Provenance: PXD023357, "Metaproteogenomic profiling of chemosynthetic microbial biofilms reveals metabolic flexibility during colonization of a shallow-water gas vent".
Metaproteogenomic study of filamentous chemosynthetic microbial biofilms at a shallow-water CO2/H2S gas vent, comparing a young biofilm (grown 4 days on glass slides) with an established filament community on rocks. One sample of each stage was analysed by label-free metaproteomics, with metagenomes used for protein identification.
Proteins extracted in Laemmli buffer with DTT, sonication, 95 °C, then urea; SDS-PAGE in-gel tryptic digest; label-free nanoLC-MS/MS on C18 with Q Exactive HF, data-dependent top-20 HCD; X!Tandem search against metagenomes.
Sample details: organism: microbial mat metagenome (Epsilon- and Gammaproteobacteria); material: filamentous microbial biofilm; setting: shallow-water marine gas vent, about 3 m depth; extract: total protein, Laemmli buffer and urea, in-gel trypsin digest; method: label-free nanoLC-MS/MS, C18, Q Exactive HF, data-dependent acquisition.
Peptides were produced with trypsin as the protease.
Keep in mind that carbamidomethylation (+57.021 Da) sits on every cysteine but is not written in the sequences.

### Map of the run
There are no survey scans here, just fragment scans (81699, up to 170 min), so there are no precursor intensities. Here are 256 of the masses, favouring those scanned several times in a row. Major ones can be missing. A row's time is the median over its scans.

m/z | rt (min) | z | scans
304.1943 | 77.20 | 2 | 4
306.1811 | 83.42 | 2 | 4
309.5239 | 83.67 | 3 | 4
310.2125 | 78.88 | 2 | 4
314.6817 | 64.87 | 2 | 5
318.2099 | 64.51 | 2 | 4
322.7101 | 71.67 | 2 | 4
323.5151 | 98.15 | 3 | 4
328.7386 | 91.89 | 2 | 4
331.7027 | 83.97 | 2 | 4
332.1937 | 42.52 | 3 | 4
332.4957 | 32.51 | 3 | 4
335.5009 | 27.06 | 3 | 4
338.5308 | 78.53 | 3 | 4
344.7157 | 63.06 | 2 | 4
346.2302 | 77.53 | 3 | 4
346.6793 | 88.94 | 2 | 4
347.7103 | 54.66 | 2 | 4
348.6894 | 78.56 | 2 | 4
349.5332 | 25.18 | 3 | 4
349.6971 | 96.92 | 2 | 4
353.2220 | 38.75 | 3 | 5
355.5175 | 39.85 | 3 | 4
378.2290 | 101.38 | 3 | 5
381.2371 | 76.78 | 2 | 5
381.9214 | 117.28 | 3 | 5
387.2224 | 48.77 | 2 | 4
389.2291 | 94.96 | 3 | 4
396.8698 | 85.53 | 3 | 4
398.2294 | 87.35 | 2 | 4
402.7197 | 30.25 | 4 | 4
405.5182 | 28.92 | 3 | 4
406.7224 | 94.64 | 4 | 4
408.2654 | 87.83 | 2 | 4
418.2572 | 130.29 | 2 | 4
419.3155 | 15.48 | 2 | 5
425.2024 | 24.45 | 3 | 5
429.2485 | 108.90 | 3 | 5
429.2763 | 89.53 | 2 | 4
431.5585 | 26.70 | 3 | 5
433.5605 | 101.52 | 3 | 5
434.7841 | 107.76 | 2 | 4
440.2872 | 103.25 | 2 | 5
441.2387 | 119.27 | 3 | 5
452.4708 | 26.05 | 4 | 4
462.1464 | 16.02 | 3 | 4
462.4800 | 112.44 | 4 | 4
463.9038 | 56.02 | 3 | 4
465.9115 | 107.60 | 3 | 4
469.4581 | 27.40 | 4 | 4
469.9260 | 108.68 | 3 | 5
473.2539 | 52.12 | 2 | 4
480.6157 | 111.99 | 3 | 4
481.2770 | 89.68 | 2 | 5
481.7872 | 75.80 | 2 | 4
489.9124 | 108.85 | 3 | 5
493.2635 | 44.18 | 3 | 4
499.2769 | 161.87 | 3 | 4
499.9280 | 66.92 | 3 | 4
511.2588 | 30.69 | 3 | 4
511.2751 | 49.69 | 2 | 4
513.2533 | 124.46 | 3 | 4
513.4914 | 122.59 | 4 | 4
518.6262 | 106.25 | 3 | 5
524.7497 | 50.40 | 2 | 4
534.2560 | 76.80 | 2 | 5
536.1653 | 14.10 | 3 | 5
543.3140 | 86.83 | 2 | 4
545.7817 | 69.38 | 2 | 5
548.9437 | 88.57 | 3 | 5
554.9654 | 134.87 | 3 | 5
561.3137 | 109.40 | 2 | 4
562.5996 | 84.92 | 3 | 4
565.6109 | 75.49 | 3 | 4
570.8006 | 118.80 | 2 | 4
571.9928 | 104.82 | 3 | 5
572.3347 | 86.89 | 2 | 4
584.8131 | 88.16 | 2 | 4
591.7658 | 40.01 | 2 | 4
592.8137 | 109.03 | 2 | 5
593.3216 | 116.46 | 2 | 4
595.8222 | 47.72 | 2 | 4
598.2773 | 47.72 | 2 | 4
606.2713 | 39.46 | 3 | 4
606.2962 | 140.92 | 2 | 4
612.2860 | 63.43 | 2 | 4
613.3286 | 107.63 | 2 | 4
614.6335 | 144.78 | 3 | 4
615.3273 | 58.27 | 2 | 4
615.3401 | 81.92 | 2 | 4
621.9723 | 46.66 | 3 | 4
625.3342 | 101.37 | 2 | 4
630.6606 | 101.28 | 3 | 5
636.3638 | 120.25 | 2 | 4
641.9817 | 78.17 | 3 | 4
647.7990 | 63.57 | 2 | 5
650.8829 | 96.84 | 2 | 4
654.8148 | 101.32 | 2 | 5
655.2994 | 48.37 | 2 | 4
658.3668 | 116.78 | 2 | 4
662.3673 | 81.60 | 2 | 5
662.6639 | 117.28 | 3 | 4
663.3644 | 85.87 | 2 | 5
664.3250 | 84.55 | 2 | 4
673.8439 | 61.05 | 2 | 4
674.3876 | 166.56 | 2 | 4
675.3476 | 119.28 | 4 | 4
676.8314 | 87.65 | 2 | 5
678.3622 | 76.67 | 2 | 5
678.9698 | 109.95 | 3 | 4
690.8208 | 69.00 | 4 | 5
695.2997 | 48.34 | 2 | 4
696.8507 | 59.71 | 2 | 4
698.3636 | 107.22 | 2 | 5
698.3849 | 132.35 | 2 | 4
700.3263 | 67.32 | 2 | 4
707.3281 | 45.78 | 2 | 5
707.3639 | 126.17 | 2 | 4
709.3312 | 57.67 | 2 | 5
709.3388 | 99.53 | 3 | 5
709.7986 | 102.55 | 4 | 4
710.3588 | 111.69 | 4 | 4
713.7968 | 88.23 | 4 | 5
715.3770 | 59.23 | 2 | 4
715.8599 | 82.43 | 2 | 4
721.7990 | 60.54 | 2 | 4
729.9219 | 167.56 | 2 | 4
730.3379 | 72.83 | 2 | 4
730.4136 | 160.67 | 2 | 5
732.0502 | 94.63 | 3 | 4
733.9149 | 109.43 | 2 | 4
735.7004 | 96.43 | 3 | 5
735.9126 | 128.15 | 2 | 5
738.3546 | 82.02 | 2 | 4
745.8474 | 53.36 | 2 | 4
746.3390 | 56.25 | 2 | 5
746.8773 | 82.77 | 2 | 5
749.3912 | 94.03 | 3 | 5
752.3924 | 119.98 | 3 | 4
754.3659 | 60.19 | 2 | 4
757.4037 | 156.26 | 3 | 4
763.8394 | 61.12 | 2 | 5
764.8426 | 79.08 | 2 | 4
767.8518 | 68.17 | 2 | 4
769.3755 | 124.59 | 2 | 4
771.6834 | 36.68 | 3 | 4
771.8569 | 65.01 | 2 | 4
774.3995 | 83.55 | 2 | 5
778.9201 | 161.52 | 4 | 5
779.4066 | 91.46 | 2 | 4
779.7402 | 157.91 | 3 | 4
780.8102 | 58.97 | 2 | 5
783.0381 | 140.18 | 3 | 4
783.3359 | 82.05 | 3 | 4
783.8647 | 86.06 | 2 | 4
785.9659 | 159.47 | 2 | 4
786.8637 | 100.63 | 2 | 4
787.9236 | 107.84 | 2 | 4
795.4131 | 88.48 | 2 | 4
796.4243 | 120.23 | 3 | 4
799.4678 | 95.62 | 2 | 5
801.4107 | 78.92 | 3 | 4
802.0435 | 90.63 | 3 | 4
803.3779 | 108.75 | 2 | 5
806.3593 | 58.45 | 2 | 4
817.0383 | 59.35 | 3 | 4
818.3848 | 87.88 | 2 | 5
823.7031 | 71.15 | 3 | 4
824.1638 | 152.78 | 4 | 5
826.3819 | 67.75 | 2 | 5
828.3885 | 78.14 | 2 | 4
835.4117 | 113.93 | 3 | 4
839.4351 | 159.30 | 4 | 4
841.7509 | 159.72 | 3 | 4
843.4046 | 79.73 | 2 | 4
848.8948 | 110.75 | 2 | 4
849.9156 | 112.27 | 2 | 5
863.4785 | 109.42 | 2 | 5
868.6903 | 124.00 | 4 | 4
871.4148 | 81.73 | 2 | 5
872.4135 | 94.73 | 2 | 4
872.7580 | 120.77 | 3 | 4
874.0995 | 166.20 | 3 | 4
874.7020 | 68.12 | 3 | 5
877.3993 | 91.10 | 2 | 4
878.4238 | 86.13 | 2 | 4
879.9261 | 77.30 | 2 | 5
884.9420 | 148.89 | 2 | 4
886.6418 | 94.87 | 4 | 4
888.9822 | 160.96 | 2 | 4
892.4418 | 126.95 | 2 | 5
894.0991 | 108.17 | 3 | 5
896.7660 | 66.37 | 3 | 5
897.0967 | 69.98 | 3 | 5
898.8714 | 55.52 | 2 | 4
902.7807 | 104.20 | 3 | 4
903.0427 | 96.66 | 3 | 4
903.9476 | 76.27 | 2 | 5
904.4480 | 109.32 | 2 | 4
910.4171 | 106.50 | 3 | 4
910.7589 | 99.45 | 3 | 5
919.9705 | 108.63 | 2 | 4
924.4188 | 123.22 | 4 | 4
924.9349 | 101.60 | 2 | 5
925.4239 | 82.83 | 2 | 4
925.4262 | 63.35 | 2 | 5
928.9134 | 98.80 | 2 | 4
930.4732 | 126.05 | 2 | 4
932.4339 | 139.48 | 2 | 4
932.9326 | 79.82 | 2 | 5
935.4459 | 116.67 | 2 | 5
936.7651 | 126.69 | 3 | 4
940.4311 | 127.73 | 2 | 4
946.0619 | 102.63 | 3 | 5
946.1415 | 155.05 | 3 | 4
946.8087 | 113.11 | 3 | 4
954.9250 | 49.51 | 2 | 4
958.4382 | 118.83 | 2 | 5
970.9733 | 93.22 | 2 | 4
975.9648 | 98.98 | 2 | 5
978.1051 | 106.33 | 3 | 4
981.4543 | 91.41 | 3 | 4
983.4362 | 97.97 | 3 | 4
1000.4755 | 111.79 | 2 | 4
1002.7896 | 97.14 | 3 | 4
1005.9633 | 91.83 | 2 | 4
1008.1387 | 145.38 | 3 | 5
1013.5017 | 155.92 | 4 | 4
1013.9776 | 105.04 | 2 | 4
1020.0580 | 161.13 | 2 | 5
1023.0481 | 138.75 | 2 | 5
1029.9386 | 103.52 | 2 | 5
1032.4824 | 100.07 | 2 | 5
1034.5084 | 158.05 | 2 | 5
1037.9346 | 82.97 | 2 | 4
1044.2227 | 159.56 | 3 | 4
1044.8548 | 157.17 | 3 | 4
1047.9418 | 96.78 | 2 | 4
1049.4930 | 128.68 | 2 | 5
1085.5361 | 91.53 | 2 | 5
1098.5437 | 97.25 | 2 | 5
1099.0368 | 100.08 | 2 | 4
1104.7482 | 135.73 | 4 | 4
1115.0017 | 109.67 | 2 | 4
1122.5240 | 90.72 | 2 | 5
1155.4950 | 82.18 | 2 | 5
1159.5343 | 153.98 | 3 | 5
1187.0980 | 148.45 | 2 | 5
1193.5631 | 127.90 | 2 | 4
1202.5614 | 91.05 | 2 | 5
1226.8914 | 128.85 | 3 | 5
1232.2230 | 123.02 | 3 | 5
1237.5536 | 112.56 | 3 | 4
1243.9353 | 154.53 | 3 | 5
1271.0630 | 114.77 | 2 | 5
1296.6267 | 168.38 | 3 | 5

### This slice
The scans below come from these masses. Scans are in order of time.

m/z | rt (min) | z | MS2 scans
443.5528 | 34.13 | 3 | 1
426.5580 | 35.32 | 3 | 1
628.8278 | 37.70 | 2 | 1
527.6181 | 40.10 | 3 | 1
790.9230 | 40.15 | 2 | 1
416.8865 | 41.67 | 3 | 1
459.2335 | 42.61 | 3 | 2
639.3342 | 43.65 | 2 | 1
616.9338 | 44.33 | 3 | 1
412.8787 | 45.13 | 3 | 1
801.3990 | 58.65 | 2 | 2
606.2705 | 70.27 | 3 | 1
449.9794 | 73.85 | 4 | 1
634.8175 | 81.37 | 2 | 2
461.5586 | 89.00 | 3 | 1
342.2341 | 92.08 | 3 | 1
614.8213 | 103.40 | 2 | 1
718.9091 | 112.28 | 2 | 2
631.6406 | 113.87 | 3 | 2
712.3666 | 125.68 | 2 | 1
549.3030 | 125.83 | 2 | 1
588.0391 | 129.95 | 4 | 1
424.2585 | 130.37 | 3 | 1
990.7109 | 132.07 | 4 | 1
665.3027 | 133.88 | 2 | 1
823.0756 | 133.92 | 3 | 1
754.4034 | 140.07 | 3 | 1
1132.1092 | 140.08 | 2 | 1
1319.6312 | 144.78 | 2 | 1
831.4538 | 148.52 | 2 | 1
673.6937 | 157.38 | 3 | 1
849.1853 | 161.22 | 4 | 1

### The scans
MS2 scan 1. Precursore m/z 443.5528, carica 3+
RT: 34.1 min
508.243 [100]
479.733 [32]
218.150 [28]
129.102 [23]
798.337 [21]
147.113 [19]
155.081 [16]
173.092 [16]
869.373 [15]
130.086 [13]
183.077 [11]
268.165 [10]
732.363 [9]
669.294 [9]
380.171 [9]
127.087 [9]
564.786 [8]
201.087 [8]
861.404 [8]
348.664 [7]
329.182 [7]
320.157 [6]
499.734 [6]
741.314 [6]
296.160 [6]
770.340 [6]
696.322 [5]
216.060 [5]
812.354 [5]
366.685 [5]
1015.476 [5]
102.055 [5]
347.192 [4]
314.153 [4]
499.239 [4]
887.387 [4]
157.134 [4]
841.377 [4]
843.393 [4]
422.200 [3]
Fragment ions: 508.243 = y9 2+ | 479.733 = y8 2+ | 218.150 = y2 | 129.102 = y1-H2O | 147.113 = y1 | 155.081 = internal GP | 173.092 = a2 | 130.086 = y1-NH3 | 183.077 = b2-H2O | 268.165 = internal IGP | 732.363 = y6 | 127.087 = internal GP-CO | 564.786 = y10 2+ | 201.087 = b2 | 861.404 = y7 | 329.182 = y3-H2O | 499.734 = y9-NH3 2+ | 741.314 = internal PENRDE | 296.160 = b3-H2O | 366.685 = y6 2+ | 1015.476 = y9 | 102.055 = a1 | 347.192 = y3 | 499.239 = y9-H2O 2+ | 843.393 = y7-H2O | 422.200 = y7-H2O 2+
Candidate: EAIGPENRDEAK, probability 0.99

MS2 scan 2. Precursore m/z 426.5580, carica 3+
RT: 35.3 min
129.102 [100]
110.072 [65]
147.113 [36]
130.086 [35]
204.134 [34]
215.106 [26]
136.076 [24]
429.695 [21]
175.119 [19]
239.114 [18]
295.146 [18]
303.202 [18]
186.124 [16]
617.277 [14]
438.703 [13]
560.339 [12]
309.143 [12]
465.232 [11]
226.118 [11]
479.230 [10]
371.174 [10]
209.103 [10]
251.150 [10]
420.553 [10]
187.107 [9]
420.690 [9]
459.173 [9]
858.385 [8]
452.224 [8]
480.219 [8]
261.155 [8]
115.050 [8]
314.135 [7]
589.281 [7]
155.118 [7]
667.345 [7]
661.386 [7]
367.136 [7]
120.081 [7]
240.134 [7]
Fragment ions: 129.102 = y1-H2O | 110.072 = imm. H | 147.113 = y1 | 130.086 = y1-NH3 | 204.134 = y2 | 429.695 = b9-H2O 2+ | 239.114 = internal HT | 303.202 = y3 | 186.124 = y2-H2O | 617.277 = b6 | 438.703 = b9 2+ | 560.339 = y6 | 309.143 = b6 2+ | 479.230 = b10-H2O 2+ | 251.150 = internal HL | 420.553 = p-H2O 3+ | 187.107 = y2-NH3 | 858.385 = b9-H2O | 452.224 = a5 | 480.219 = b5 | 115.050 = b2 | 589.281 = a6 | 661.386 = y7 | 367.136 = b4
Candidate: GGDHLHTGTVVGK, probability 0.99

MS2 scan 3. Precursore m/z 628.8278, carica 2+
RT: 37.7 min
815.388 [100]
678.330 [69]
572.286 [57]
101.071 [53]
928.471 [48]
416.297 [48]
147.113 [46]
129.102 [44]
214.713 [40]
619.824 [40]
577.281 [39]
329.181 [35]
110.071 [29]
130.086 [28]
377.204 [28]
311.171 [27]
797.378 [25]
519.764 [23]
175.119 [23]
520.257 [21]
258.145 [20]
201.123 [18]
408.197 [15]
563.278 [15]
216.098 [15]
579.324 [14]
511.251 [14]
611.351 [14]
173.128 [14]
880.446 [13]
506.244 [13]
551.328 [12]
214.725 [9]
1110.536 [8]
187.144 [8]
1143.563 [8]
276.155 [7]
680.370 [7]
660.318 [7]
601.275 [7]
Fragment ions: 815.388 = y7 | 678.330 = y6 | 572.286 = y10 2+ | 101.071 = imm. Q | 928.471 = y8 | 147.113 = y1 | 129.102 = y1-H2O | 619.824 = p-H2O 2+ | 577.281 = y5 | 329.181 = b3 | 110.071 = imm. H | 130.086 = y1-NH3 | 377.204 = y3 | 311.171 = b3-H2O | 797.378 = y7-H2O | 519.764 = y9-H2O 2+ | 520.257 = y9-NH3 2+ | 258.145 = y2-H2O | 201.123 = b2 | 408.197 = y7 2+ | 563.278 = y10-H2O 2+ | 216.098 = internal SQ | 579.324 = b5 | 173.128 = a2 | 880.446 = b8 | 506.244 = y4 | 551.328 = a5 | 1110.536 = b10 | 1143.563 = y10 | 276.155 = y2 | 680.370 = b6 | 660.318 = y6-H2O
Candidate: LSQLHTAETEK, probability 0.99

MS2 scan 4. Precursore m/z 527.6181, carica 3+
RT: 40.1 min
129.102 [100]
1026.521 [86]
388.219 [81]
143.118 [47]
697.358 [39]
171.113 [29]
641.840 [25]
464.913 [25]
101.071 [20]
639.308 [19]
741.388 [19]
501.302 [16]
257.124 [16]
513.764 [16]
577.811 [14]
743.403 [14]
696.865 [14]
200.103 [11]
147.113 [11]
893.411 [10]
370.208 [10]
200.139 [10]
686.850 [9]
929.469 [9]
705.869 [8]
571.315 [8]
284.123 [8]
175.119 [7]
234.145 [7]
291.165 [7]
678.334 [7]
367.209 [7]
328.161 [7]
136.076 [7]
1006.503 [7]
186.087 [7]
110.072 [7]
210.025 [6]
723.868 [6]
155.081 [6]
Fragment ions: 129.102 = y1-H2O | 1026.521 = y11 | 388.219 = y4 | 143.118 = a2 | 697.358 = y15-NH3 2+ | 171.113 = b2 | 641.840 = y14 2+ | 101.071 = imm. Q | 741.388 = y16 2+ | 501.302 = y5 | 257.124 = internal AQG | 513.764 = y11 2+ | 577.811 = y12 2+ | 743.403 = y8 | 696.865 = y15-H2O 2+ | 200.103 = internal AQ | 147.113 = y1 | 370.208 = y4-H2O | 200.139 = internal AK | 929.469 = y10 | 705.869 = y15 2+ | 284.123 = internal PGE | 234.145 = y2 | 291.165 = y3 | 328.161 = internal AQGA | 186.087 = internal QG | 155.081 = internal PG
Candidate: VAQGAKPGEGGQLPGSK, probability 0.99

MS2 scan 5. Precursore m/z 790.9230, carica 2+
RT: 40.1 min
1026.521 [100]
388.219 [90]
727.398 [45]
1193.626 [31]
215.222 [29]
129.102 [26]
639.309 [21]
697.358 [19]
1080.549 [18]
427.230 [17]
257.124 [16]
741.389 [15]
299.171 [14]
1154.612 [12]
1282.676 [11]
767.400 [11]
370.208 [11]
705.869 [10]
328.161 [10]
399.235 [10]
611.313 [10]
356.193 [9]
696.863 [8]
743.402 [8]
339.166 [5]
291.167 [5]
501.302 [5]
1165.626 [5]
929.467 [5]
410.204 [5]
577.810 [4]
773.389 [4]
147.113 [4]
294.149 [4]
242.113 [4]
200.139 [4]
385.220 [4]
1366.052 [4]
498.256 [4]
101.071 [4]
The same neutral mass as scan 4, at another charge and at about the same time. Recurring here: scan 4's y4, y5, y8, y10, y11, y12 2+, y15 2+ and y16 2+.
Fragment ions: 1026.521 = y11 | 388.219 = y4 | 1193.626 = b13 | 129.102 = y1-H2O | 697.358 = y15-NH3 2+ | 1080.549 = b12 | 427.230 = b5 | 257.124 = internal AQG | 741.389 = y16 2+ | 299.171 = b3 | 1154.612 = y12 | 1282.676 = y14 | 370.208 = y4-H2O | 705.869 = y15 2+ | 328.161 = internal AQGA | 399.235 = a5 | 356.193 = b4 | 696.863 = y15-H2O 2+ | 743.402 = y8 | 339.166 = b4-NH3 | 291.167 = y3 | 501.302 = y5 | 1165.626 = a13 | 929.467 = y10 | 410.204 = b5-NH3 | 577.810 = y12 2+ | 147.113 = y1 | 242.113 = internal PGS | 200.139 = internal AK | 385.220 = internal QGAK | 101.071 = imm. Q
Candidate: VAQGAKPGEGGQLPGSK, probability 0.99

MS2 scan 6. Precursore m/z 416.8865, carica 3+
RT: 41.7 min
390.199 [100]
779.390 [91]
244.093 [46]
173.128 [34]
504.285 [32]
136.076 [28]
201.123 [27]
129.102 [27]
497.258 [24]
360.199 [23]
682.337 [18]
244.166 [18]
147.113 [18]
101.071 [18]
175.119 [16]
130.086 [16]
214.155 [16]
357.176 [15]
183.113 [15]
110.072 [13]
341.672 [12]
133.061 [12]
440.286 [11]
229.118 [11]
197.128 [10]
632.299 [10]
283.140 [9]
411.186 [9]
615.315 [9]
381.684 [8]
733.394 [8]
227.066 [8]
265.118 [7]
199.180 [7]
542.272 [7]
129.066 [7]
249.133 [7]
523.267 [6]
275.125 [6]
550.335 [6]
Fragment ions: 390.199 = y8 2+ | 779.390 = y8 | 244.093 = internal DQ | 201.123 = a2 | 497.258 = y5 | 360.199 = y4 | 682.337 = y7 | 101.071 = imm. Q | 175.119 = y1 | 357.176 = b3 | 110.072 = imm. H | 341.672 = y7 2+ | 229.118 = b2 | 283.140 = internal PGQ | 381.684 = y8-NH3 2+ | 129.066 = internal GA | 249.133 = y5 2+
Candidate: IDQLPGQHGAGR, probability 0.99

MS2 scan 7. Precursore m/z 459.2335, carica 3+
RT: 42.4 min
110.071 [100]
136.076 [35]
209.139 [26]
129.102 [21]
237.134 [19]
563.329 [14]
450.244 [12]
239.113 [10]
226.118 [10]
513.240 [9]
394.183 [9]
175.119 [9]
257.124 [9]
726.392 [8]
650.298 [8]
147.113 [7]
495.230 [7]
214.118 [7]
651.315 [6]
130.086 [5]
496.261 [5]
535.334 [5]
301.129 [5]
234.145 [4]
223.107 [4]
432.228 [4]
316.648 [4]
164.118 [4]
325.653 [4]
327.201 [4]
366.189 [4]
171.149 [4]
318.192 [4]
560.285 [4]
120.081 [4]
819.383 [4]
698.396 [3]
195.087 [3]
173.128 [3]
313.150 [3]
Fragment ions: 110.071 = imm. H | 136.076 = imm. Y | 209.139 = a2 | 237.134 = b2 | 563.329 = b5 | 450.244 = b4 | 239.113 = y2-H2O | 513.240 = y5 | 394.183 = internal HGAQ | 257.124 = y2 | 726.392 = b6 | 650.298 = y6 | 495.230 = y5-H2O | 214.118 = internal VN | 496.261 = b9 2+ | 535.334 = a5 | 301.129 = internal YH | 432.228 = b7 2+ | 316.648 = y6-H2O 2+ | 325.653 = y6 2+ | 327.201 = internal VNL | 318.192 = b3-H2O | 560.285 = b10 2+ | 698.396 = a6 | 195.087 = internal HG
Candidate: HVVNLYHGAQHT, probability 0.99

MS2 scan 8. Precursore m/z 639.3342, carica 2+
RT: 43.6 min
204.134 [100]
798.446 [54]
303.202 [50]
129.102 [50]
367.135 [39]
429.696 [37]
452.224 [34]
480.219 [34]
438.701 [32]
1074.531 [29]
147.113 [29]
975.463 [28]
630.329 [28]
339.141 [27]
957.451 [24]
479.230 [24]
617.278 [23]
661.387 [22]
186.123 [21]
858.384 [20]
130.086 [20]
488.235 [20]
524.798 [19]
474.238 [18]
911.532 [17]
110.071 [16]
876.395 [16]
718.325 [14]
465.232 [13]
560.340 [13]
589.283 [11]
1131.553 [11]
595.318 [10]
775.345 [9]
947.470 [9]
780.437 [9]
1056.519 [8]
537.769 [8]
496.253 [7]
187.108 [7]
Same neutral mass as scan 2, in a different charge state, but 8 min later. Shared peaks include that scan's b5, b6, b9 2+, y1, y2, y3, y6 and y7.
Fragment ions: 204.134 = y2 | 798.446 = y8 | 303.202 = y3 | 129.102 = y1-H2O | 367.135 = b4 | 429.696 = b9-H2O 2+ | 452.224 = a5 | 480.219 = b5 | 438.701 = b9 2+ | 1074.531 = b11 | 147.113 = y1 | 975.463 = b10 | 630.329 = p-H2O 2+ | 339.141 = a4 | 957.451 = b10-H2O | 479.230 = b10-H2O 2+ | 617.278 = b6 | 661.387 = y7 | 186.123 = y2-H2O | 858.384 = b9-H2O | 130.086 = y1-NH3 | 488.235 = b10 2+ | 524.798 = y10 2+ | 911.532 = y9 | 110.071 = imm. H | 876.395 = b9 | 718.325 = b7 | 560.340 = y6 | 589.283 = a6 | 1131.553 = b12 | 775.345 = b8 | 947.470 = a10 | 780.437 = y8-H2O | 1056.519 = b11-H2O | 537.769 = b11 2+ | 187.108 = y2-NH3
Candidate: GGDHLHTGTVVGK, probability 0.99

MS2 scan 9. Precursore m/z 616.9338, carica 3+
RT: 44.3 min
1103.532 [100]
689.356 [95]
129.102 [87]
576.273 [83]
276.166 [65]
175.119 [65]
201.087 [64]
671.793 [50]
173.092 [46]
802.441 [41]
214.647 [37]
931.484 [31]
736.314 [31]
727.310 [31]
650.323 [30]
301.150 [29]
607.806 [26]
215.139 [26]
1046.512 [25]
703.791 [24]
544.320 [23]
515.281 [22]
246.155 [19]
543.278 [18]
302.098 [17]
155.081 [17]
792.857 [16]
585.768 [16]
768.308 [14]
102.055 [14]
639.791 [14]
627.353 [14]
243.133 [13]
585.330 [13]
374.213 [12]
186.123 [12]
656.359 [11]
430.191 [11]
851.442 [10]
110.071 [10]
Fragment ions: 175.119 = y1 | 201.087 = b2 | 671.793 = y13-CH4SO 2+ | 173.092 = a2 | 736.314 = y14-CH4SO 2+ | 703.791 = y13 2+ | 544.320 = y5 | 246.155 = y2 | 302.098 = internal EGD | 768.308 = y14 2+ | 102.055 = imm. E | 627.353 = y6-CH4SO | 374.213 = y3 | 851.442 = y8-CH4SO | 110.071 = imm. H
Candidate: AEIEGDM(ox)GDSHM(ox)GLQAR, probability 0.90
Probably mixed in: KGDEILGNETR (2+), giving 186.123 = b2 | 276.166 = y2 | 301.150 = b3 | 430.191 = b4 | 543.278 = b5 | 576.273 = y5 | 656.359 = b6 | 689.356 = y6 | 802.441 = y7 | 931.484 = y8 | 1046.512 = y9 | 1103.532 = y10

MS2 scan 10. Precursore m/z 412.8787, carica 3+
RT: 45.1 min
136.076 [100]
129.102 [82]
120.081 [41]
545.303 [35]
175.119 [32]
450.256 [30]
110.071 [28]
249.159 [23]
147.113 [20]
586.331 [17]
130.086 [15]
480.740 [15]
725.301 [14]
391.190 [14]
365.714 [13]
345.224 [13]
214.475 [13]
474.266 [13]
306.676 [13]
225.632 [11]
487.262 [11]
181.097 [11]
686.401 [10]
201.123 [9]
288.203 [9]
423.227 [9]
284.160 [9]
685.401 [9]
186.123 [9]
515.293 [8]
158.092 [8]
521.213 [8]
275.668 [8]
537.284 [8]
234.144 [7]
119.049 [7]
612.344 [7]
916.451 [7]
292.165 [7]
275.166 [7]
Fragment ions: 136.076 = imm. Y | 545.303 = y5 | 175.119 = y1 | 249.159 = a2 | 480.740 = y9 2+ | 365.714 = y7 2+ | 345.224 = y3 | 474.266 = y4 | 288.203 = y2 | 423.227 = y8 2+ | 158.092 = y1-NH3 | 537.284 = y10 2+
Candidate: YIDDGKAEGIR, probability 0.99

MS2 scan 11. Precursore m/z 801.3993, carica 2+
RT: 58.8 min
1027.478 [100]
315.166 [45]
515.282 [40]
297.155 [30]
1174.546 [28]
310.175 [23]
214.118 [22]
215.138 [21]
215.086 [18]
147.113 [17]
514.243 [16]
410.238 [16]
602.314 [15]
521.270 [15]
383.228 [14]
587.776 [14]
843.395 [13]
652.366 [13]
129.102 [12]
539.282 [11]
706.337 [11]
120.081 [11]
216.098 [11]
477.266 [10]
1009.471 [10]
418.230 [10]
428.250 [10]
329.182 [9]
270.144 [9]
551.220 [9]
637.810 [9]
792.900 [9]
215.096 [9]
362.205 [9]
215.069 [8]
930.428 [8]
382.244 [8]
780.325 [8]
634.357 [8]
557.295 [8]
Fragment ions: 1027.478 = y10 | 315.166 = b3 | 297.155 = b3-H2O | 1174.546 = y11 | 214.118 = b2 | 215.138 = internal TL | 147.113 = y1 | 514.243 = y10 2+ | 410.238 = b4-H2O | 587.776 = y11 2+ | 843.395 = y8 | 129.102 = y1-H2O | 706.337 = y7 | 120.081 = imm. F | 216.098 = internal NT | 477.266 = y5 | 1009.471 = y10-H2O | 428.250 = b4 | 329.182 = internal NTL | 551.220 = internal PSHND | 362.205 = internal TLF | 930.428 = y9
Candidate: VNTLFPSHNDGTATK, probability 0.99

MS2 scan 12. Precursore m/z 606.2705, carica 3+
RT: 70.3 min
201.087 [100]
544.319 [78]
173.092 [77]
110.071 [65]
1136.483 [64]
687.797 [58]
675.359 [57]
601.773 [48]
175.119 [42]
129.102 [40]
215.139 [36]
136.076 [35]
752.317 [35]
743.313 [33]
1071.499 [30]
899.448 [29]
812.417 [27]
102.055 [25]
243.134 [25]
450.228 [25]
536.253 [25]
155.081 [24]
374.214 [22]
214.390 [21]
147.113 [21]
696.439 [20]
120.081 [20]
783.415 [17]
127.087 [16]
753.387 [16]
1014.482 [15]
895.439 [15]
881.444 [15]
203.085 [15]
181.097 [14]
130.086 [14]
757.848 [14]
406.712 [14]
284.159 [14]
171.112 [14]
Compared with scan 9, the neutral mass is about 31.99 Da lighter. Recurring here: that scan's b2, y1, y3 and y5. Shifted by that mass, divided by the ion's charge: scan 9's y13 2+ to 687.797, y14 2+ to 752.317.
Fragment ions: 201.087 = b2 | 544.319 = y5 | 173.092 = a2 | 110.071 = imm. H | 687.797 = y13 2+ | 675.359 = y6 | 601.773 = y11 2+ | 175.119 = y1 | 215.139 = internal EI-CO | 752.317 = y14 2+ | 743.313 = y14-H2O 2+ | 1071.499 = y10 | 899.448 = y8 | 812.417 = y7 | 102.055 = imm. E | 243.134 = internal EI | 450.228 = y8 2+ | 536.253 = y10 2+ | 374.214 = y3 | 1014.482 = y9 | 881.444 = y8-H2O | 406.712 = y7 2+ | 171.112 = internal GL
Candidate: AEIEGDMGDSHMGLQAR, probability 0.99

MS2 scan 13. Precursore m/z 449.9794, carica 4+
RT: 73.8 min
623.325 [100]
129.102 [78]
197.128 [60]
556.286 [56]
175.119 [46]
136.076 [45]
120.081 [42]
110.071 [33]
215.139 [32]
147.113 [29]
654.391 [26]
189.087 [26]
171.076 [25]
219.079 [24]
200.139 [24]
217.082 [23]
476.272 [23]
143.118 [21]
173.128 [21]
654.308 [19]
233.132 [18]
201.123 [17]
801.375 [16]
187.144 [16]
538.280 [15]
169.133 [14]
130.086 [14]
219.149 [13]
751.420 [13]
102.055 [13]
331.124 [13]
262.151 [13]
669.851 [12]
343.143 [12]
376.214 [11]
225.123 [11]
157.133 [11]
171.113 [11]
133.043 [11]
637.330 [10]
Fragment ions: 623.325 = y5 | 556.286 = y9 2+ | 175.119 = y1 | 110.071 = imm. H | 215.139 = a2 | 476.272 = y8 2+ | 751.420 = y6 | 102.055 = a1 | 331.124 = internal SEN | 669.851 = y11 2+ | 376.214 = y6 2+ | 225.123 = b2-H2O | 133.043 = imm. C(cam)
Candidate: ELSENICSLKPHVDR, probability 0.90

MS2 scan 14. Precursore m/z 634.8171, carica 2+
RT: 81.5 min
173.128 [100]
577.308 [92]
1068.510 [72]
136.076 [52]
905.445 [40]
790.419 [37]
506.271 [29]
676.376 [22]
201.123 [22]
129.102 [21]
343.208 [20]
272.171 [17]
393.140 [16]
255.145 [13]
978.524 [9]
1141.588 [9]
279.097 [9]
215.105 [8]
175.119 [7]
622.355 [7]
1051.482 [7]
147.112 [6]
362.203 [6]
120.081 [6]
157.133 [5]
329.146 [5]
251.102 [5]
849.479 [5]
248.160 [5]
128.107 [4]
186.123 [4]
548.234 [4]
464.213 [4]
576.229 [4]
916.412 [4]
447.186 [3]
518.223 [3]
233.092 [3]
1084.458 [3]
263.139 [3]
Fragment ions: none made
Candidate: unidentified

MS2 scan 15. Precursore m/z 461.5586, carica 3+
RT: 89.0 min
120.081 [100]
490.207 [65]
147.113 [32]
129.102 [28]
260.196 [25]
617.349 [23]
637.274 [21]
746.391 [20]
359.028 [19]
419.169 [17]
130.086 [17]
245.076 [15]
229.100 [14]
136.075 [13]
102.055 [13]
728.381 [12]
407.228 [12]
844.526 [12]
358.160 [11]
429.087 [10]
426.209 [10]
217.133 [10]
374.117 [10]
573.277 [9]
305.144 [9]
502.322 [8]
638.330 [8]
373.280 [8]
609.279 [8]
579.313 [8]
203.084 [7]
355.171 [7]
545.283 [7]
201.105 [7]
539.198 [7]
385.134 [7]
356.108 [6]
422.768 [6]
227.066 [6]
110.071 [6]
Fragment ions: 120.081 = imm. F | 490.207 = b4 | 147.113 = y1 | 129.102 = y1-H2O | 260.196 = y2 | 617.349 = y5 | 637.274 = b5 | 746.391 = y6 | 419.169 = b3 | 130.086 = y1-NH3 | 245.076 = internal ED | 102.055 = imm. E | 728.381 = y6-H2O | 358.160 = internal DEL | 426.209 = b4-CH4SO | 374.117 = internal EDE | 573.277 = b5-CH4SO | 502.322 = y4 | 373.280 = y3 | 609.279 = a5 | 355.171 = b3-CH4SO | 356.108 = internal EDE-H2O | 227.066 = internal ED-H2O
Candidate: M(ox)RDAFEDELLK, probability 0.99

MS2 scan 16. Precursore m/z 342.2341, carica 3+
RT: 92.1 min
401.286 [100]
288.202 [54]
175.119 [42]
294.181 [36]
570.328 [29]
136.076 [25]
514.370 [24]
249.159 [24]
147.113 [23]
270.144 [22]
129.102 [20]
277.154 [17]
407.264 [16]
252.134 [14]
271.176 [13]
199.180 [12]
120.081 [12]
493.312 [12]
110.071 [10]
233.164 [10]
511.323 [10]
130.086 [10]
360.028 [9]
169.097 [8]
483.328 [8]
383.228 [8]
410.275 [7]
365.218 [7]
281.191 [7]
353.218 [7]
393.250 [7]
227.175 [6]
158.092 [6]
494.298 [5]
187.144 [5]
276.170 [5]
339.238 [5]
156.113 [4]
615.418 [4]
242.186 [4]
Fragment ions: 401.286 = y3 | 288.202 = y2 | 175.119 = y1 | 514.370 = y4 | 270.144 = internal PAT | 252.134 = internal PAT-H2O | 271.176 = y2-NH3 | 199.180 = internal IL-CO | 493.312 = b5-H2O | 511.323 = b5 | 169.097 = internal PA | 483.328 = a5 | 383.228 = internal LPAT | 410.275 = b4 | 393.250 = b4-NH3 | 227.175 = internal IL | 158.092 = y1-NH3 | 494.298 = b5-NH3 | 339.238 = b3 | 615.418 = y5 | 242.186 = b2
Candidate: KLPATILLR, probability 0.99

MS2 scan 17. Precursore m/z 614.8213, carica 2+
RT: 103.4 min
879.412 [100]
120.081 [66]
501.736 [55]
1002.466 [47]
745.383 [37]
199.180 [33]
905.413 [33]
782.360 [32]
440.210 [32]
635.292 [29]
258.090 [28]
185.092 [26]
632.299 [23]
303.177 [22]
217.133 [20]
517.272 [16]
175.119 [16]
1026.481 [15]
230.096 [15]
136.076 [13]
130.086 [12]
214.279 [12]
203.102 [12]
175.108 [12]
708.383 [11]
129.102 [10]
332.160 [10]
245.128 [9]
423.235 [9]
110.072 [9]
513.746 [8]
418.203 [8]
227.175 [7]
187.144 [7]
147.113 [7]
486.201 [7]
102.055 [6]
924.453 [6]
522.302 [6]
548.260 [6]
Fragment ions: 501.736 = y9 2+ | 1002.466 = y9 | 745.383 = y7 | 199.180 = a2 | 905.413 = y8 | 632.299 = y6 | 517.272 = y5 | 175.119 = y1 | 418.203 = y4 | 227.175 = b2 | 486.201 = internal PCLD
Candidate: IIPCLDVADGR, probability 0.95

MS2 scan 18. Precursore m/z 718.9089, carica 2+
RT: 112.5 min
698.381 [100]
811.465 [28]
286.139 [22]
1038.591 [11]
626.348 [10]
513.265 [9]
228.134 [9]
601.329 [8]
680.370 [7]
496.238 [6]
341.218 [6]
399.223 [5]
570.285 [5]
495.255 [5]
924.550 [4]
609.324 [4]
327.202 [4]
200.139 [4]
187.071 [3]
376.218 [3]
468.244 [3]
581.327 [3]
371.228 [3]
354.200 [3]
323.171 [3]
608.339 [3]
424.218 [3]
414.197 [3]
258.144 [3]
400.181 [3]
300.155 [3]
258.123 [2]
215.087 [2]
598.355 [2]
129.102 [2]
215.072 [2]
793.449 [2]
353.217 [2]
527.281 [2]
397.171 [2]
Fragment ions: 698.381 = y6 | 811.465 = y7 | 626.348 = b6 | 513.265 = b5 | 601.329 = y5 | 680.370 = y6-H2O | 496.238 = b5-NH3 | 495.255 = b5-H2O | 924.550 = y8 | 609.324 = b6-NH3 | 608.339 = b6-H2O | 424.218 = b4-H2O | 598.355 = a6 | 793.449 = y7-H2O
Candidate: ELAQALIPN(deam)TPIR, probability 0.85 / none of these, probability 0.15

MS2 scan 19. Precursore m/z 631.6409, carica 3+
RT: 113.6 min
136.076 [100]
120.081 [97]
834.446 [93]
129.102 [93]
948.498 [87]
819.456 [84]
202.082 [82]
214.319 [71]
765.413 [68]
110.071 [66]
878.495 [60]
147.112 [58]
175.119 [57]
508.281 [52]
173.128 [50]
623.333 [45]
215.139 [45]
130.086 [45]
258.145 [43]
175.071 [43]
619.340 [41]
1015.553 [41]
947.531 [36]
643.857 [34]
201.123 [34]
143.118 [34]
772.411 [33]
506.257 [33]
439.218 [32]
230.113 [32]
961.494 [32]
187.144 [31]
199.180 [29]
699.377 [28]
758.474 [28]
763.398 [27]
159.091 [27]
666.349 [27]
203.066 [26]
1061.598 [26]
Fragment ions: 136.076 = imm. Y | 129.102 = y1-H2O | 765.413 = y6 | 110.071 = imm. H | 878.495 = y7 | 147.112 = y1 | 508.281 = y8 2+ | 130.086 = y1-NH3 | 258.145 = y2-H2O | 175.071 = a2 | 1015.553 = y8 | 643.857 = y11 2+ | 772.411 = y13 2+ | 439.218 = y3 | 699.377 = y12-NH3 2+ | 763.398 = y13-H2O 2+ | 666.349 = y5 | 203.066 = b2
Candidate: DSM(ox)EQSALHIVNIYEK, probability 0.99

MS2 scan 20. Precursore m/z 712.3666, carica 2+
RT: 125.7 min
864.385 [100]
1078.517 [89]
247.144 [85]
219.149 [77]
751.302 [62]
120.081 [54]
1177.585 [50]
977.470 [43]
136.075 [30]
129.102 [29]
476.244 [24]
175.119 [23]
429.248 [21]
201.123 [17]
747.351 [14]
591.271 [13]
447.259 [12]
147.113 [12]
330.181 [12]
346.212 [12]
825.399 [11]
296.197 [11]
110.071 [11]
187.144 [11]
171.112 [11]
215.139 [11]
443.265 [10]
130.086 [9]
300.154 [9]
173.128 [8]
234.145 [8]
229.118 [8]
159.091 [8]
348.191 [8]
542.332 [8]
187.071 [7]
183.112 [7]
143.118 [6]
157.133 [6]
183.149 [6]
Fragment ions: 864.385 = y7 | 1078.517 = y9 | 247.144 = b2 | 219.149 = a2 | 751.302 = y6 | 120.081 = imm. F | 1177.585 = y10 | 977.470 = y8 | 476.244 = y4 | 175.119 = y1 | 429.248 = b4-H2O | 201.123 = internal VT | 591.271 = y5 | 447.259 = b4 | 330.181 = internal FVT-H2O | 346.212 = b3 | 187.144 = internal TI-CO | 215.139 = internal TI | 173.128 = internal VT-CO | 348.191 = internal FVT | 542.332 = b5-H2O | 183.112 = internal VT-H2O
Candidate: VFVTILCDTAER, probability 0.99

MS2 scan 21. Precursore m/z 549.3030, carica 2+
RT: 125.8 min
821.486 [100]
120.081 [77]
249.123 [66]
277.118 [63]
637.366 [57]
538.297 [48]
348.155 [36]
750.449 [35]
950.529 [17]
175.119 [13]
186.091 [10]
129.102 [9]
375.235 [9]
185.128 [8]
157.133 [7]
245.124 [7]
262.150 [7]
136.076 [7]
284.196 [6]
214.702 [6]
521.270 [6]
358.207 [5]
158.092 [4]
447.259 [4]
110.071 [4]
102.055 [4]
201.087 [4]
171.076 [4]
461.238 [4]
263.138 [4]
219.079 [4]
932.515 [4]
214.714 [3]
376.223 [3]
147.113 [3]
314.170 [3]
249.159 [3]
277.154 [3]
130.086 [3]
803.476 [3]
Fragment ions: 821.486 = y7 | 120.081 = imm. F | 249.123 = a2 | 277.118 = b2 | 637.366 = y5 | 538.297 = y4 | 348.155 = b3 | 750.449 = y6 | 950.529 = y8 | 175.119 = y1 | 375.235 = y3 | 185.128 = internal AL | 157.133 = internal AL-CO | 245.124 = y2-NH3 | 262.150 = y2 | 136.076 = imm. Y | 284.196 = internal ALV | 521.270 = y4-NH3 | 358.207 = y3-NH3 | 158.092 = y1-NH3 | 447.259 = internal ALVY | 102.055 = imm. E | 201.087 = internal EA | 461.238 = b4 | 263.138 = internal VY | 932.515 = y8-H2O | 376.223 = internal LVY | 314.170 = internal EAL | 249.159 = internal YL-CO | 277.154 = internal YL | 803.476 = y7-H2O
Candidate: FEALVYLSR, probability 0.99

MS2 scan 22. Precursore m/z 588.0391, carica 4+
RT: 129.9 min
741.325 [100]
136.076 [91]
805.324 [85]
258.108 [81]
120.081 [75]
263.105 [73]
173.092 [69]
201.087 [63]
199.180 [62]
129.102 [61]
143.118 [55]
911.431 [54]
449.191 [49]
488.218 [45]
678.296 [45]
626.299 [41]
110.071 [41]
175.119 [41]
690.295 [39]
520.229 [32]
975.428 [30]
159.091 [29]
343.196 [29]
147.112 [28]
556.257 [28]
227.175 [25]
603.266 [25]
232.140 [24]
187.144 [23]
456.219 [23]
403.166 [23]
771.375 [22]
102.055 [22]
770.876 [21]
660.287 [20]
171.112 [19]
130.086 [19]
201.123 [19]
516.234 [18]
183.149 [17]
Fragment ions: 120.081 = imm. F | 199.180 = a2 | 449.191 = y4 | 678.296 = y7 | 110.071 = imm. H | 175.119 = y1 | 520.229 = y5 | 343.196 = internal IGTA | 227.175 = b2 | 603.266 = y6-H2O | 232.140 = y2 | 771.375 = b14-NH3 2+ | 770.876 = b14-H2O 2+ | 660.287 = y7-H2O
Candidate: IIFASLPNPEHTVTIGTAGCGR, carrying a calcium ion in place of two protons (+37.947 Da) at an undetermined site, probability 0.40 / none of these, probability 0.60

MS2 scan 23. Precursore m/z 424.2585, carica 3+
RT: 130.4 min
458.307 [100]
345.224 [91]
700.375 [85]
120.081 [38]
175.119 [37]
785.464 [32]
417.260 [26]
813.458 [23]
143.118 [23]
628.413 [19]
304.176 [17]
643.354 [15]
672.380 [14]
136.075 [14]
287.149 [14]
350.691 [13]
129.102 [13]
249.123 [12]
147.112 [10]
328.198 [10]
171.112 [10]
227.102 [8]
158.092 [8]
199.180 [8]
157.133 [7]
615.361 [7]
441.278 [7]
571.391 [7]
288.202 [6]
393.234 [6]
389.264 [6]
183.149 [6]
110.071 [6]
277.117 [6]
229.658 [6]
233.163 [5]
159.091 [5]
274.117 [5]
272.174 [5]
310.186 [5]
Fragment ions: 458.307 = y4 | 345.224 = y3 | 700.375 = b6 | 120.081 = imm. F | 175.119 = y1 | 785.464 = a7 | 417.260 = b3 | 813.458 = b7 | 143.118 = internal GI-CO | 628.413 = y6 | 304.176 = b2 | 643.354 = b5 | 672.380 = a6 | 287.149 = b2-NH3 | 350.691 = b6 2+ | 328.198 = y3-NH3 | 171.112 = internal GI | 227.102 = internal PE | 158.092 = y1-NH3 | 615.361 = a5 | 441.278 = y4-NH3 | 571.391 = y5 | 288.202 = y2 | 389.264 = a3 | 229.658 = y4 2+
Candidate: FRIPEGIIGIR, probability 0.99

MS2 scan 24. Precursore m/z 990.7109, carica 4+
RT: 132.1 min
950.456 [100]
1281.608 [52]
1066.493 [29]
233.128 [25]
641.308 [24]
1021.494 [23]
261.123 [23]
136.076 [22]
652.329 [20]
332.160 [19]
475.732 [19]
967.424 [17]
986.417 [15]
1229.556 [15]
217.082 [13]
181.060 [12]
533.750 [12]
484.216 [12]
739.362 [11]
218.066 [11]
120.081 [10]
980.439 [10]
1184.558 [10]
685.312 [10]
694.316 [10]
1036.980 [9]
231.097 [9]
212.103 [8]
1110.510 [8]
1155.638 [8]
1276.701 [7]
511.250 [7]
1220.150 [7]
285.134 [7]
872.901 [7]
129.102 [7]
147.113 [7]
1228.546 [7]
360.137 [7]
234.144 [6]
Fragment ions: 950.456 = y9 | 1281.608 = y12 | 1066.493 = b9 | 233.128 = internal PY-CO | 641.308 = y12 2+ | 1021.494 = y10 | 261.123 = internal PY | 136.076 = imm. Y | 652.329 = y6 | 332.160 = internal PYA | 475.732 = y9 2+ | 967.424 = b8 | 1229.556 = b10 | 217.082 = internal TD | 533.750 = b9 2+ | 484.216 = b8 2+ | 739.362 = y7 | 120.081 = imm. F | 980.439 = b25 3+ | 1184.558 = y11 | 685.312 = b12-H2O 2+ | 694.316 = b12 2+ | 231.097 = internal TE | 212.103 = internal PN | 511.250 = y10 2+ | 285.134 = b2 | 872.901 = b15 2+ | 129.102 = y1-H2O | 147.113 = y1 | 360.137 = internal TEE | 234.144 = y2
Candidate: FHHISTDEVYGTLN(deam)EVDLFTEETPYAPNSPYSASK, probability 0.70 / FHHISTDEVYGTLNEVDLFTEETPYAPNSPYSASK with an M+1 precursor, probability 0.15

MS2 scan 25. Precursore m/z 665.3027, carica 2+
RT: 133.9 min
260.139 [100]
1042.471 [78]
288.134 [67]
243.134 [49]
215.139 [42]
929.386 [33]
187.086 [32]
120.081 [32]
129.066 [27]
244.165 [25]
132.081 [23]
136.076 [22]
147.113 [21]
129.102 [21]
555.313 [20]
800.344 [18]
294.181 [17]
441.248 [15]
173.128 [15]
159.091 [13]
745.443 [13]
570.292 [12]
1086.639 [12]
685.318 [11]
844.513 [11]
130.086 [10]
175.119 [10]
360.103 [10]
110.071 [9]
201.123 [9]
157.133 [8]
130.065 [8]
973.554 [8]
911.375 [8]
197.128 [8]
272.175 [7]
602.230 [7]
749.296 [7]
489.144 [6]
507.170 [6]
Fragment ions: 260.139 = a2 | 1042.471 = y8 | 288.134 = b2 | 243.134 = internal LE | 215.139 = internal LE-CO | 929.386 = y7 | 120.081 = imm. F | 147.113 = y1 | 129.102 = y1-H2O | 800.344 = y6 | 294.181 = y2 | 441.248 = y3 | 159.091 = imm. W | 570.292 = y4 | 685.318 = y5 | 130.086 = y1-NH3 | 360.103 = internal EDD | 911.375 = y7-H2O | 489.144 = internal EDDE | 507.170 = internal DDEF
Candidate: TWLEDDEFFK, probability 0.99

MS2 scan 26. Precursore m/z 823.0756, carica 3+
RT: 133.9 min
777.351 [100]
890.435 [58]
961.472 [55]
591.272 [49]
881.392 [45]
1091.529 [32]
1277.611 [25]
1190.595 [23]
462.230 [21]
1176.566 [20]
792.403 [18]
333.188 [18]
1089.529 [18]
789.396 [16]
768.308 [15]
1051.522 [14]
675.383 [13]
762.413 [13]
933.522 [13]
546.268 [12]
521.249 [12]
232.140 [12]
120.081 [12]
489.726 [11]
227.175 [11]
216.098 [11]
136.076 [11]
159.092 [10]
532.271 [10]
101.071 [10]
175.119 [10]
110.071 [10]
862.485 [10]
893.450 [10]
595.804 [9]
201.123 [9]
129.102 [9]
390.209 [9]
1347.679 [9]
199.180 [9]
Fragment ions: 777.351 = y6 | 890.435 = y7 | 961.472 = y8 | 591.272 = y5 | 881.392 = b8 | 1091.529 = b10 | 1277.611 = y11 | 1190.595 = b11 | 462.230 = y4 | 1176.566 = y10 | 333.188 = y3 | 1089.529 = y9 | 789.396 = b15 2+ | 768.308 = b7 | 546.268 = b10 2+ | 232.140 = y2 | 489.726 = b9 2+ | 216.098 = internal SQ | 159.092 = imm. W | 101.071 = a2 | 175.119 = y1 | 110.071 = imm. H | 595.804 = b11 2+ | 201.123 = internal VT
Candidate: AGCNEVHLPIVTSQALWEETGR, probability 0.99

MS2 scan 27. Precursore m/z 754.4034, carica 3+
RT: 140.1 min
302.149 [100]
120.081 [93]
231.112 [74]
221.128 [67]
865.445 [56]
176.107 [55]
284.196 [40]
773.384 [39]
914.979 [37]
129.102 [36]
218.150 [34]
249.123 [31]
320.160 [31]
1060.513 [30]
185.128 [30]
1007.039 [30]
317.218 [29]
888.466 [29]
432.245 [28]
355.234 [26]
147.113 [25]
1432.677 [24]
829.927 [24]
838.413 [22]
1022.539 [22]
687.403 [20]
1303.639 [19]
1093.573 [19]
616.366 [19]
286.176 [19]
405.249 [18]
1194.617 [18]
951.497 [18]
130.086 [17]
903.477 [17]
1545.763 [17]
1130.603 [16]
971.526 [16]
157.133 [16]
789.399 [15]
Fragment ions: 302.149 = b3-H2O | 120.081 = imm. F | 231.112 = b2-H2O | 221.128 = a2 | 865.445 = y16 2+ | 284.196 = internal ALV | 773.384 = y14 2+ | 914.979 = y17 2+ | 129.102 = y1-H2O | 218.150 = y2 | 249.123 = b2 | 320.160 = b3 | 1060.513 = y10 | 185.128 = internal AL | 1007.039 = y19 2+ | 317.218 = y3 | 432.245 = y4 | 355.234 = internal ALVA | 147.113 = y1 | 1432.677 = y13 | 829.927 = y15 2+ | 687.403 = y7 | 1303.639 = y12 | 616.366 = y6 | 286.176 = internal TAL | 130.086 = y1-NH3 | 1545.763 = y14 | 971.526 = y18 2+ | 157.133 = internal AL-CO
Candidate: FTALVAIIEDKDEEAAIDVAK, probability 0.99

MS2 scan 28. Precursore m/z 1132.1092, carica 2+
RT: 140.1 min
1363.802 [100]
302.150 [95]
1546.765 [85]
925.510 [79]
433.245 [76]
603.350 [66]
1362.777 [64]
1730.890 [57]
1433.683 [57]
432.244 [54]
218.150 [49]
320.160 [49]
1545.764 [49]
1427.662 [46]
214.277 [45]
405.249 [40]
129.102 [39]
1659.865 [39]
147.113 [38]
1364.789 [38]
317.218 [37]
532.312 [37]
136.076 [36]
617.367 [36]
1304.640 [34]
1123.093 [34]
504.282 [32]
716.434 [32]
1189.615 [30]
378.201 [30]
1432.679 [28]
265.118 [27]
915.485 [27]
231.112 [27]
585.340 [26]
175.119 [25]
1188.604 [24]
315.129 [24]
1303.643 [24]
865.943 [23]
Fragment ions: 302.150 = b3-H2O | 1546.765 = y14 M+1 | 433.245 = b4 | 603.350 = b6 | 1433.683 = y13 M+1 | 432.244 = y4 | 218.150 = y2 | 320.160 = b3 | 1545.764 = y14 | 405.249 = a4 | 129.102 = y1-H2O | 147.113 = y1 | 317.218 = y3 | 532.312 = b5 | 1304.640 = y12 M+1 | 716.434 = b7 | 1189.615 = y11 M+1 | 1432.679 = y13 | 915.485 = b17 2+ | 231.112 = b2-H2O | 585.340 = b6-H2O | 1188.604 = y11 | 1303.643 = y12
Candidate: FTALVAIIEDKDEEAAIDVAK with an M+2 precursor, probability 0.90

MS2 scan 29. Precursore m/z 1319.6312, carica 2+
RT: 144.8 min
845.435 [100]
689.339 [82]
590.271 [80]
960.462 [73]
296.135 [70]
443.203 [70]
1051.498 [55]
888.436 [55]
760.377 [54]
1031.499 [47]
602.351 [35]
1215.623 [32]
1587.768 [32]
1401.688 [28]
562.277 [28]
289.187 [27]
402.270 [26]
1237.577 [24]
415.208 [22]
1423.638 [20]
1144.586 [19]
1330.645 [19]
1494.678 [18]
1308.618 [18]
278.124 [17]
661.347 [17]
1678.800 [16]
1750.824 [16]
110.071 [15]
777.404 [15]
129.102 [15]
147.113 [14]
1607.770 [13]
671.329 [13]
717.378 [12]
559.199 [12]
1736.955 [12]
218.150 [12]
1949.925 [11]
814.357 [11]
Fragment ions: 845.435 = y9 | 689.339 = b6 | 590.271 = b5 | 960.462 = y10 | 296.135 = b3 | 443.203 = b4 | 1051.498 = b9 | 888.436 = b8 | 760.377 = b7 | 1031.499 = y11 | 602.351 = y6 | 1215.623 = y13 | 1587.768 = y16 | 1401.688 = y15 | 562.277 = a5 | 289.187 = y3 | 402.270 = y4 | 1237.577 = b10 | 415.208 = a4 | 1423.638 = b12 | 1144.586 = y12 | 1330.645 = y14 | 1494.678 = b13 | 1308.618 = b11 | 278.124 = b3-H2O | 661.347 = a6 | 1678.800 = b15 | 1750.824 = y17 | 110.071 = imm. H | 129.102 = y1-H2O | 147.113 = y1 | 1607.770 = b14 | 671.329 = b6-H2O | 717.378 = y7 | 218.150 = y2 | 1949.925 = y19
Candidate: ASHFFVAQYWADALAN(deam)GADAELAAK, probability 0.99

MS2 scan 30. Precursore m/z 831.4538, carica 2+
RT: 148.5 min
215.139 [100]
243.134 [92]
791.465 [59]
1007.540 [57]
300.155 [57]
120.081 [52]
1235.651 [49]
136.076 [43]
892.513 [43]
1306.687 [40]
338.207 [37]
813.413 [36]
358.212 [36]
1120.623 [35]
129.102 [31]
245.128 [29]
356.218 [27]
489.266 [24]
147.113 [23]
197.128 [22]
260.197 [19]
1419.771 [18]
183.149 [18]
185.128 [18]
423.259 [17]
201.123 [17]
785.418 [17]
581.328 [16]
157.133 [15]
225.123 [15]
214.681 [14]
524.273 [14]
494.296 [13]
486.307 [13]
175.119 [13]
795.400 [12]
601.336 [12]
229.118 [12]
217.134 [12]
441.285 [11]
Fragment ions: 215.139 = a2 | 243.134 = b2 | 791.465 = y7 | 1007.540 = y9 | 300.155 = internal LAD | 1235.651 = y11 | 136.076 = imm. Y | 892.513 = y8 | 1306.687 = y12 | 338.207 = b3-H2O | 1120.623 = y10 | 129.102 = y1-H2O | 356.218 = b3 | 147.113 = y1 | 260.197 = y2 | 1419.771 = y13 | 185.128 = internal LA | 423.259 = y3 | 201.123 = internal LS | 581.328 = y5 | 157.133 = internal LA-CO | 225.123 = b2-H2O | 524.273 = b5-H2O | 494.296 = y4 | 229.118 = internal DL
Candidate: Q(deam)ILADLDTPLSAYLK, probability 0.99

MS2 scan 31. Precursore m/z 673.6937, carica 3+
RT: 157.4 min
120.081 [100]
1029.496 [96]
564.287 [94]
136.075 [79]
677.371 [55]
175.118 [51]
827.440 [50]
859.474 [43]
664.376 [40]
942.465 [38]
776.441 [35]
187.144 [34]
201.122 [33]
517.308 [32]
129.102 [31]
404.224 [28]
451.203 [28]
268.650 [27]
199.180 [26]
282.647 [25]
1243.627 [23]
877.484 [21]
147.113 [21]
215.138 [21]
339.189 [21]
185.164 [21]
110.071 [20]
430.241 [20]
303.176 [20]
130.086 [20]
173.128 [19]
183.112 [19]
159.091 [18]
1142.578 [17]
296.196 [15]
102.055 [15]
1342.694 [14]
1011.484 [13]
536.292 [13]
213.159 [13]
Fragment ions: 120.081 = imm. F | 1029.496 = y8 | 564.287 = b5 | 136.075 = imm. Y | 677.371 = b6 | 175.118 = y1 | 827.440 = y6 | 859.474 = b8-H2O | 664.376 = y5 | 942.465 = y7 | 776.441 = b7 | 187.144 = internal TI-CO | 201.122 = internal VT | 517.308 = y4 | 404.224 = y3 | 451.203 = b4 | 282.647 = b5 2+ | 1243.627 = y10 | 877.484 = b8 | 215.138 = internal TI | 339.189 = b6 2+ | 185.164 = internal IV-CO | 110.071 = imm. H | 430.241 = b8-H2O 2+ | 303.176 = y2 | 173.128 = internal VT-CO | 183.112 = internal VT-H2O | 1142.578 = y9 | 1342.694 = y11 | 1011.484 = y8-H2O | 536.292 = a5 | 213.159 = internal IV
Candidate: HAQNIIVTISDYFLTQR, probability 0.99

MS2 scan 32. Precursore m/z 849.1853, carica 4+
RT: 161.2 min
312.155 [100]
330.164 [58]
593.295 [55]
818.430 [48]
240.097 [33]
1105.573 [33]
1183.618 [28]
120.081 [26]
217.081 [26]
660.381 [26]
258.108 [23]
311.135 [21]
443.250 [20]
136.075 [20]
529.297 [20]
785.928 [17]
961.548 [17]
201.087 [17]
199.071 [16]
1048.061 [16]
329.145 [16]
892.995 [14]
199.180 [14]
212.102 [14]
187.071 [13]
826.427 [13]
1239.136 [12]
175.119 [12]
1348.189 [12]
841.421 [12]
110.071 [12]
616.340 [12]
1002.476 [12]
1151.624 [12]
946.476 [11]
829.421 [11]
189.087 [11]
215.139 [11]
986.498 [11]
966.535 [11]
Fragment ions: 312.155 = b3-H2O | 330.164 = b3 | 593.295 = y5 | 240.097 = internal EQ-H2O | 1105.573 = y19 2+ | 1183.618 = y21 2+ | 120.081 = imm. F | 217.081 = b2 | 258.108 = internal EQ | 311.135 = internal EQA-H2O | 443.250 = b4 | 136.075 = imm. Y | 529.297 = y5-CH4SO | 785.928 = y14 2+ | 201.087 = internal AE | 199.071 = b2-H2O | 1048.061 = y18 2+ | 329.145 = internal EQA | 892.995 = y16 2+ | 1239.136 = y22-NH3 2+ | 110.071 = imm. H | 1151.624 = y21-CH4SO 2+ | 829.421 = y7 | 189.087 = a2 | 215.139 = internal TL | 966.535 = y17 2+
Candidate: DTLIEQAEQGVDYFTIHAGLLLHHVPM(ox)TTK, probability 0.90

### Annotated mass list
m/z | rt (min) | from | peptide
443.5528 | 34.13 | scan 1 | EAIGPENRDEAK
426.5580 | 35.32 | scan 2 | GGDHLHTGTVVGK
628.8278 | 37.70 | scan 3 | LSQLHTAETEK
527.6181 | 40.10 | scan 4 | VAQGAKPGEGGQLPGSK
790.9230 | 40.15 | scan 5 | VAQGAKPGEGGQLPGSK
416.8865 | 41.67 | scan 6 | IDQLPGQHGAGR
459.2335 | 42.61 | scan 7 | HVVNLYHGAQHT
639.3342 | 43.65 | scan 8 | GGDHLHTGTVVGK
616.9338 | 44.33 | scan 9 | AEIEGDM(ox)GDSHM(ox)GLQAR
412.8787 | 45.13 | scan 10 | YIDDGKAEGIR
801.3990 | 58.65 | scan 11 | VNTLFPSHNDGTATK
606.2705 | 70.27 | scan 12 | AEIEGDMGDSHMGLQAR
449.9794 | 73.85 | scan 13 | ELSENICSLKPHVDR
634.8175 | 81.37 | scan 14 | no label
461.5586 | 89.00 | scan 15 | M(ox)RDAFEDELLK
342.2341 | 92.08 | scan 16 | KLPATILLR
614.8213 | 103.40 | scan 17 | IIPCLDVADGR
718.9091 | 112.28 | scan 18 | ELAQALIPN(deam)TPIR
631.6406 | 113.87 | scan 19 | DSM(ox)EQSALHIVNIYEK
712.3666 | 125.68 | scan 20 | VFVTILCDTAER
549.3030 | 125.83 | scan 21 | FEALVYLSR
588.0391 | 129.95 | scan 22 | IIFASLPNPEHTVTIGTAGCGR and a calcium ion in place of two protons (+37.947 Da), position not fixed by the fragments (only a guess)
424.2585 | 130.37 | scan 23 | FRIPEGIIGIR
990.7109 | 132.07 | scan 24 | FHHISTDEVYGTLN(deam)EVDLFTEETPYAPNSPYSASK (uncertain)
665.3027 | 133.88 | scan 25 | TWLEDDEFFK
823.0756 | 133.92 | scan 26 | AGCNEVHLPIVTSQALWEETGR
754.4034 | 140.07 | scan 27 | FTALVAIIEDKDEEAAIDVAK
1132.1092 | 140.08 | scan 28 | FTALVAIIEDKDEEAAIDVAK with an M+2 precursor
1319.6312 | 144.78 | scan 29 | ASHFFVAQYWADALAN(deam)GADAELAAK
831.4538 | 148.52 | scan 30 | Q(deam)ILADLDTPLSAYLK
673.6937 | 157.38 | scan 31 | HAQNIIVTISDYFLTQR
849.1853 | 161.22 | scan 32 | DTLIEQAEQGVDYFTIHAGLLLHHVPM(ox)TTK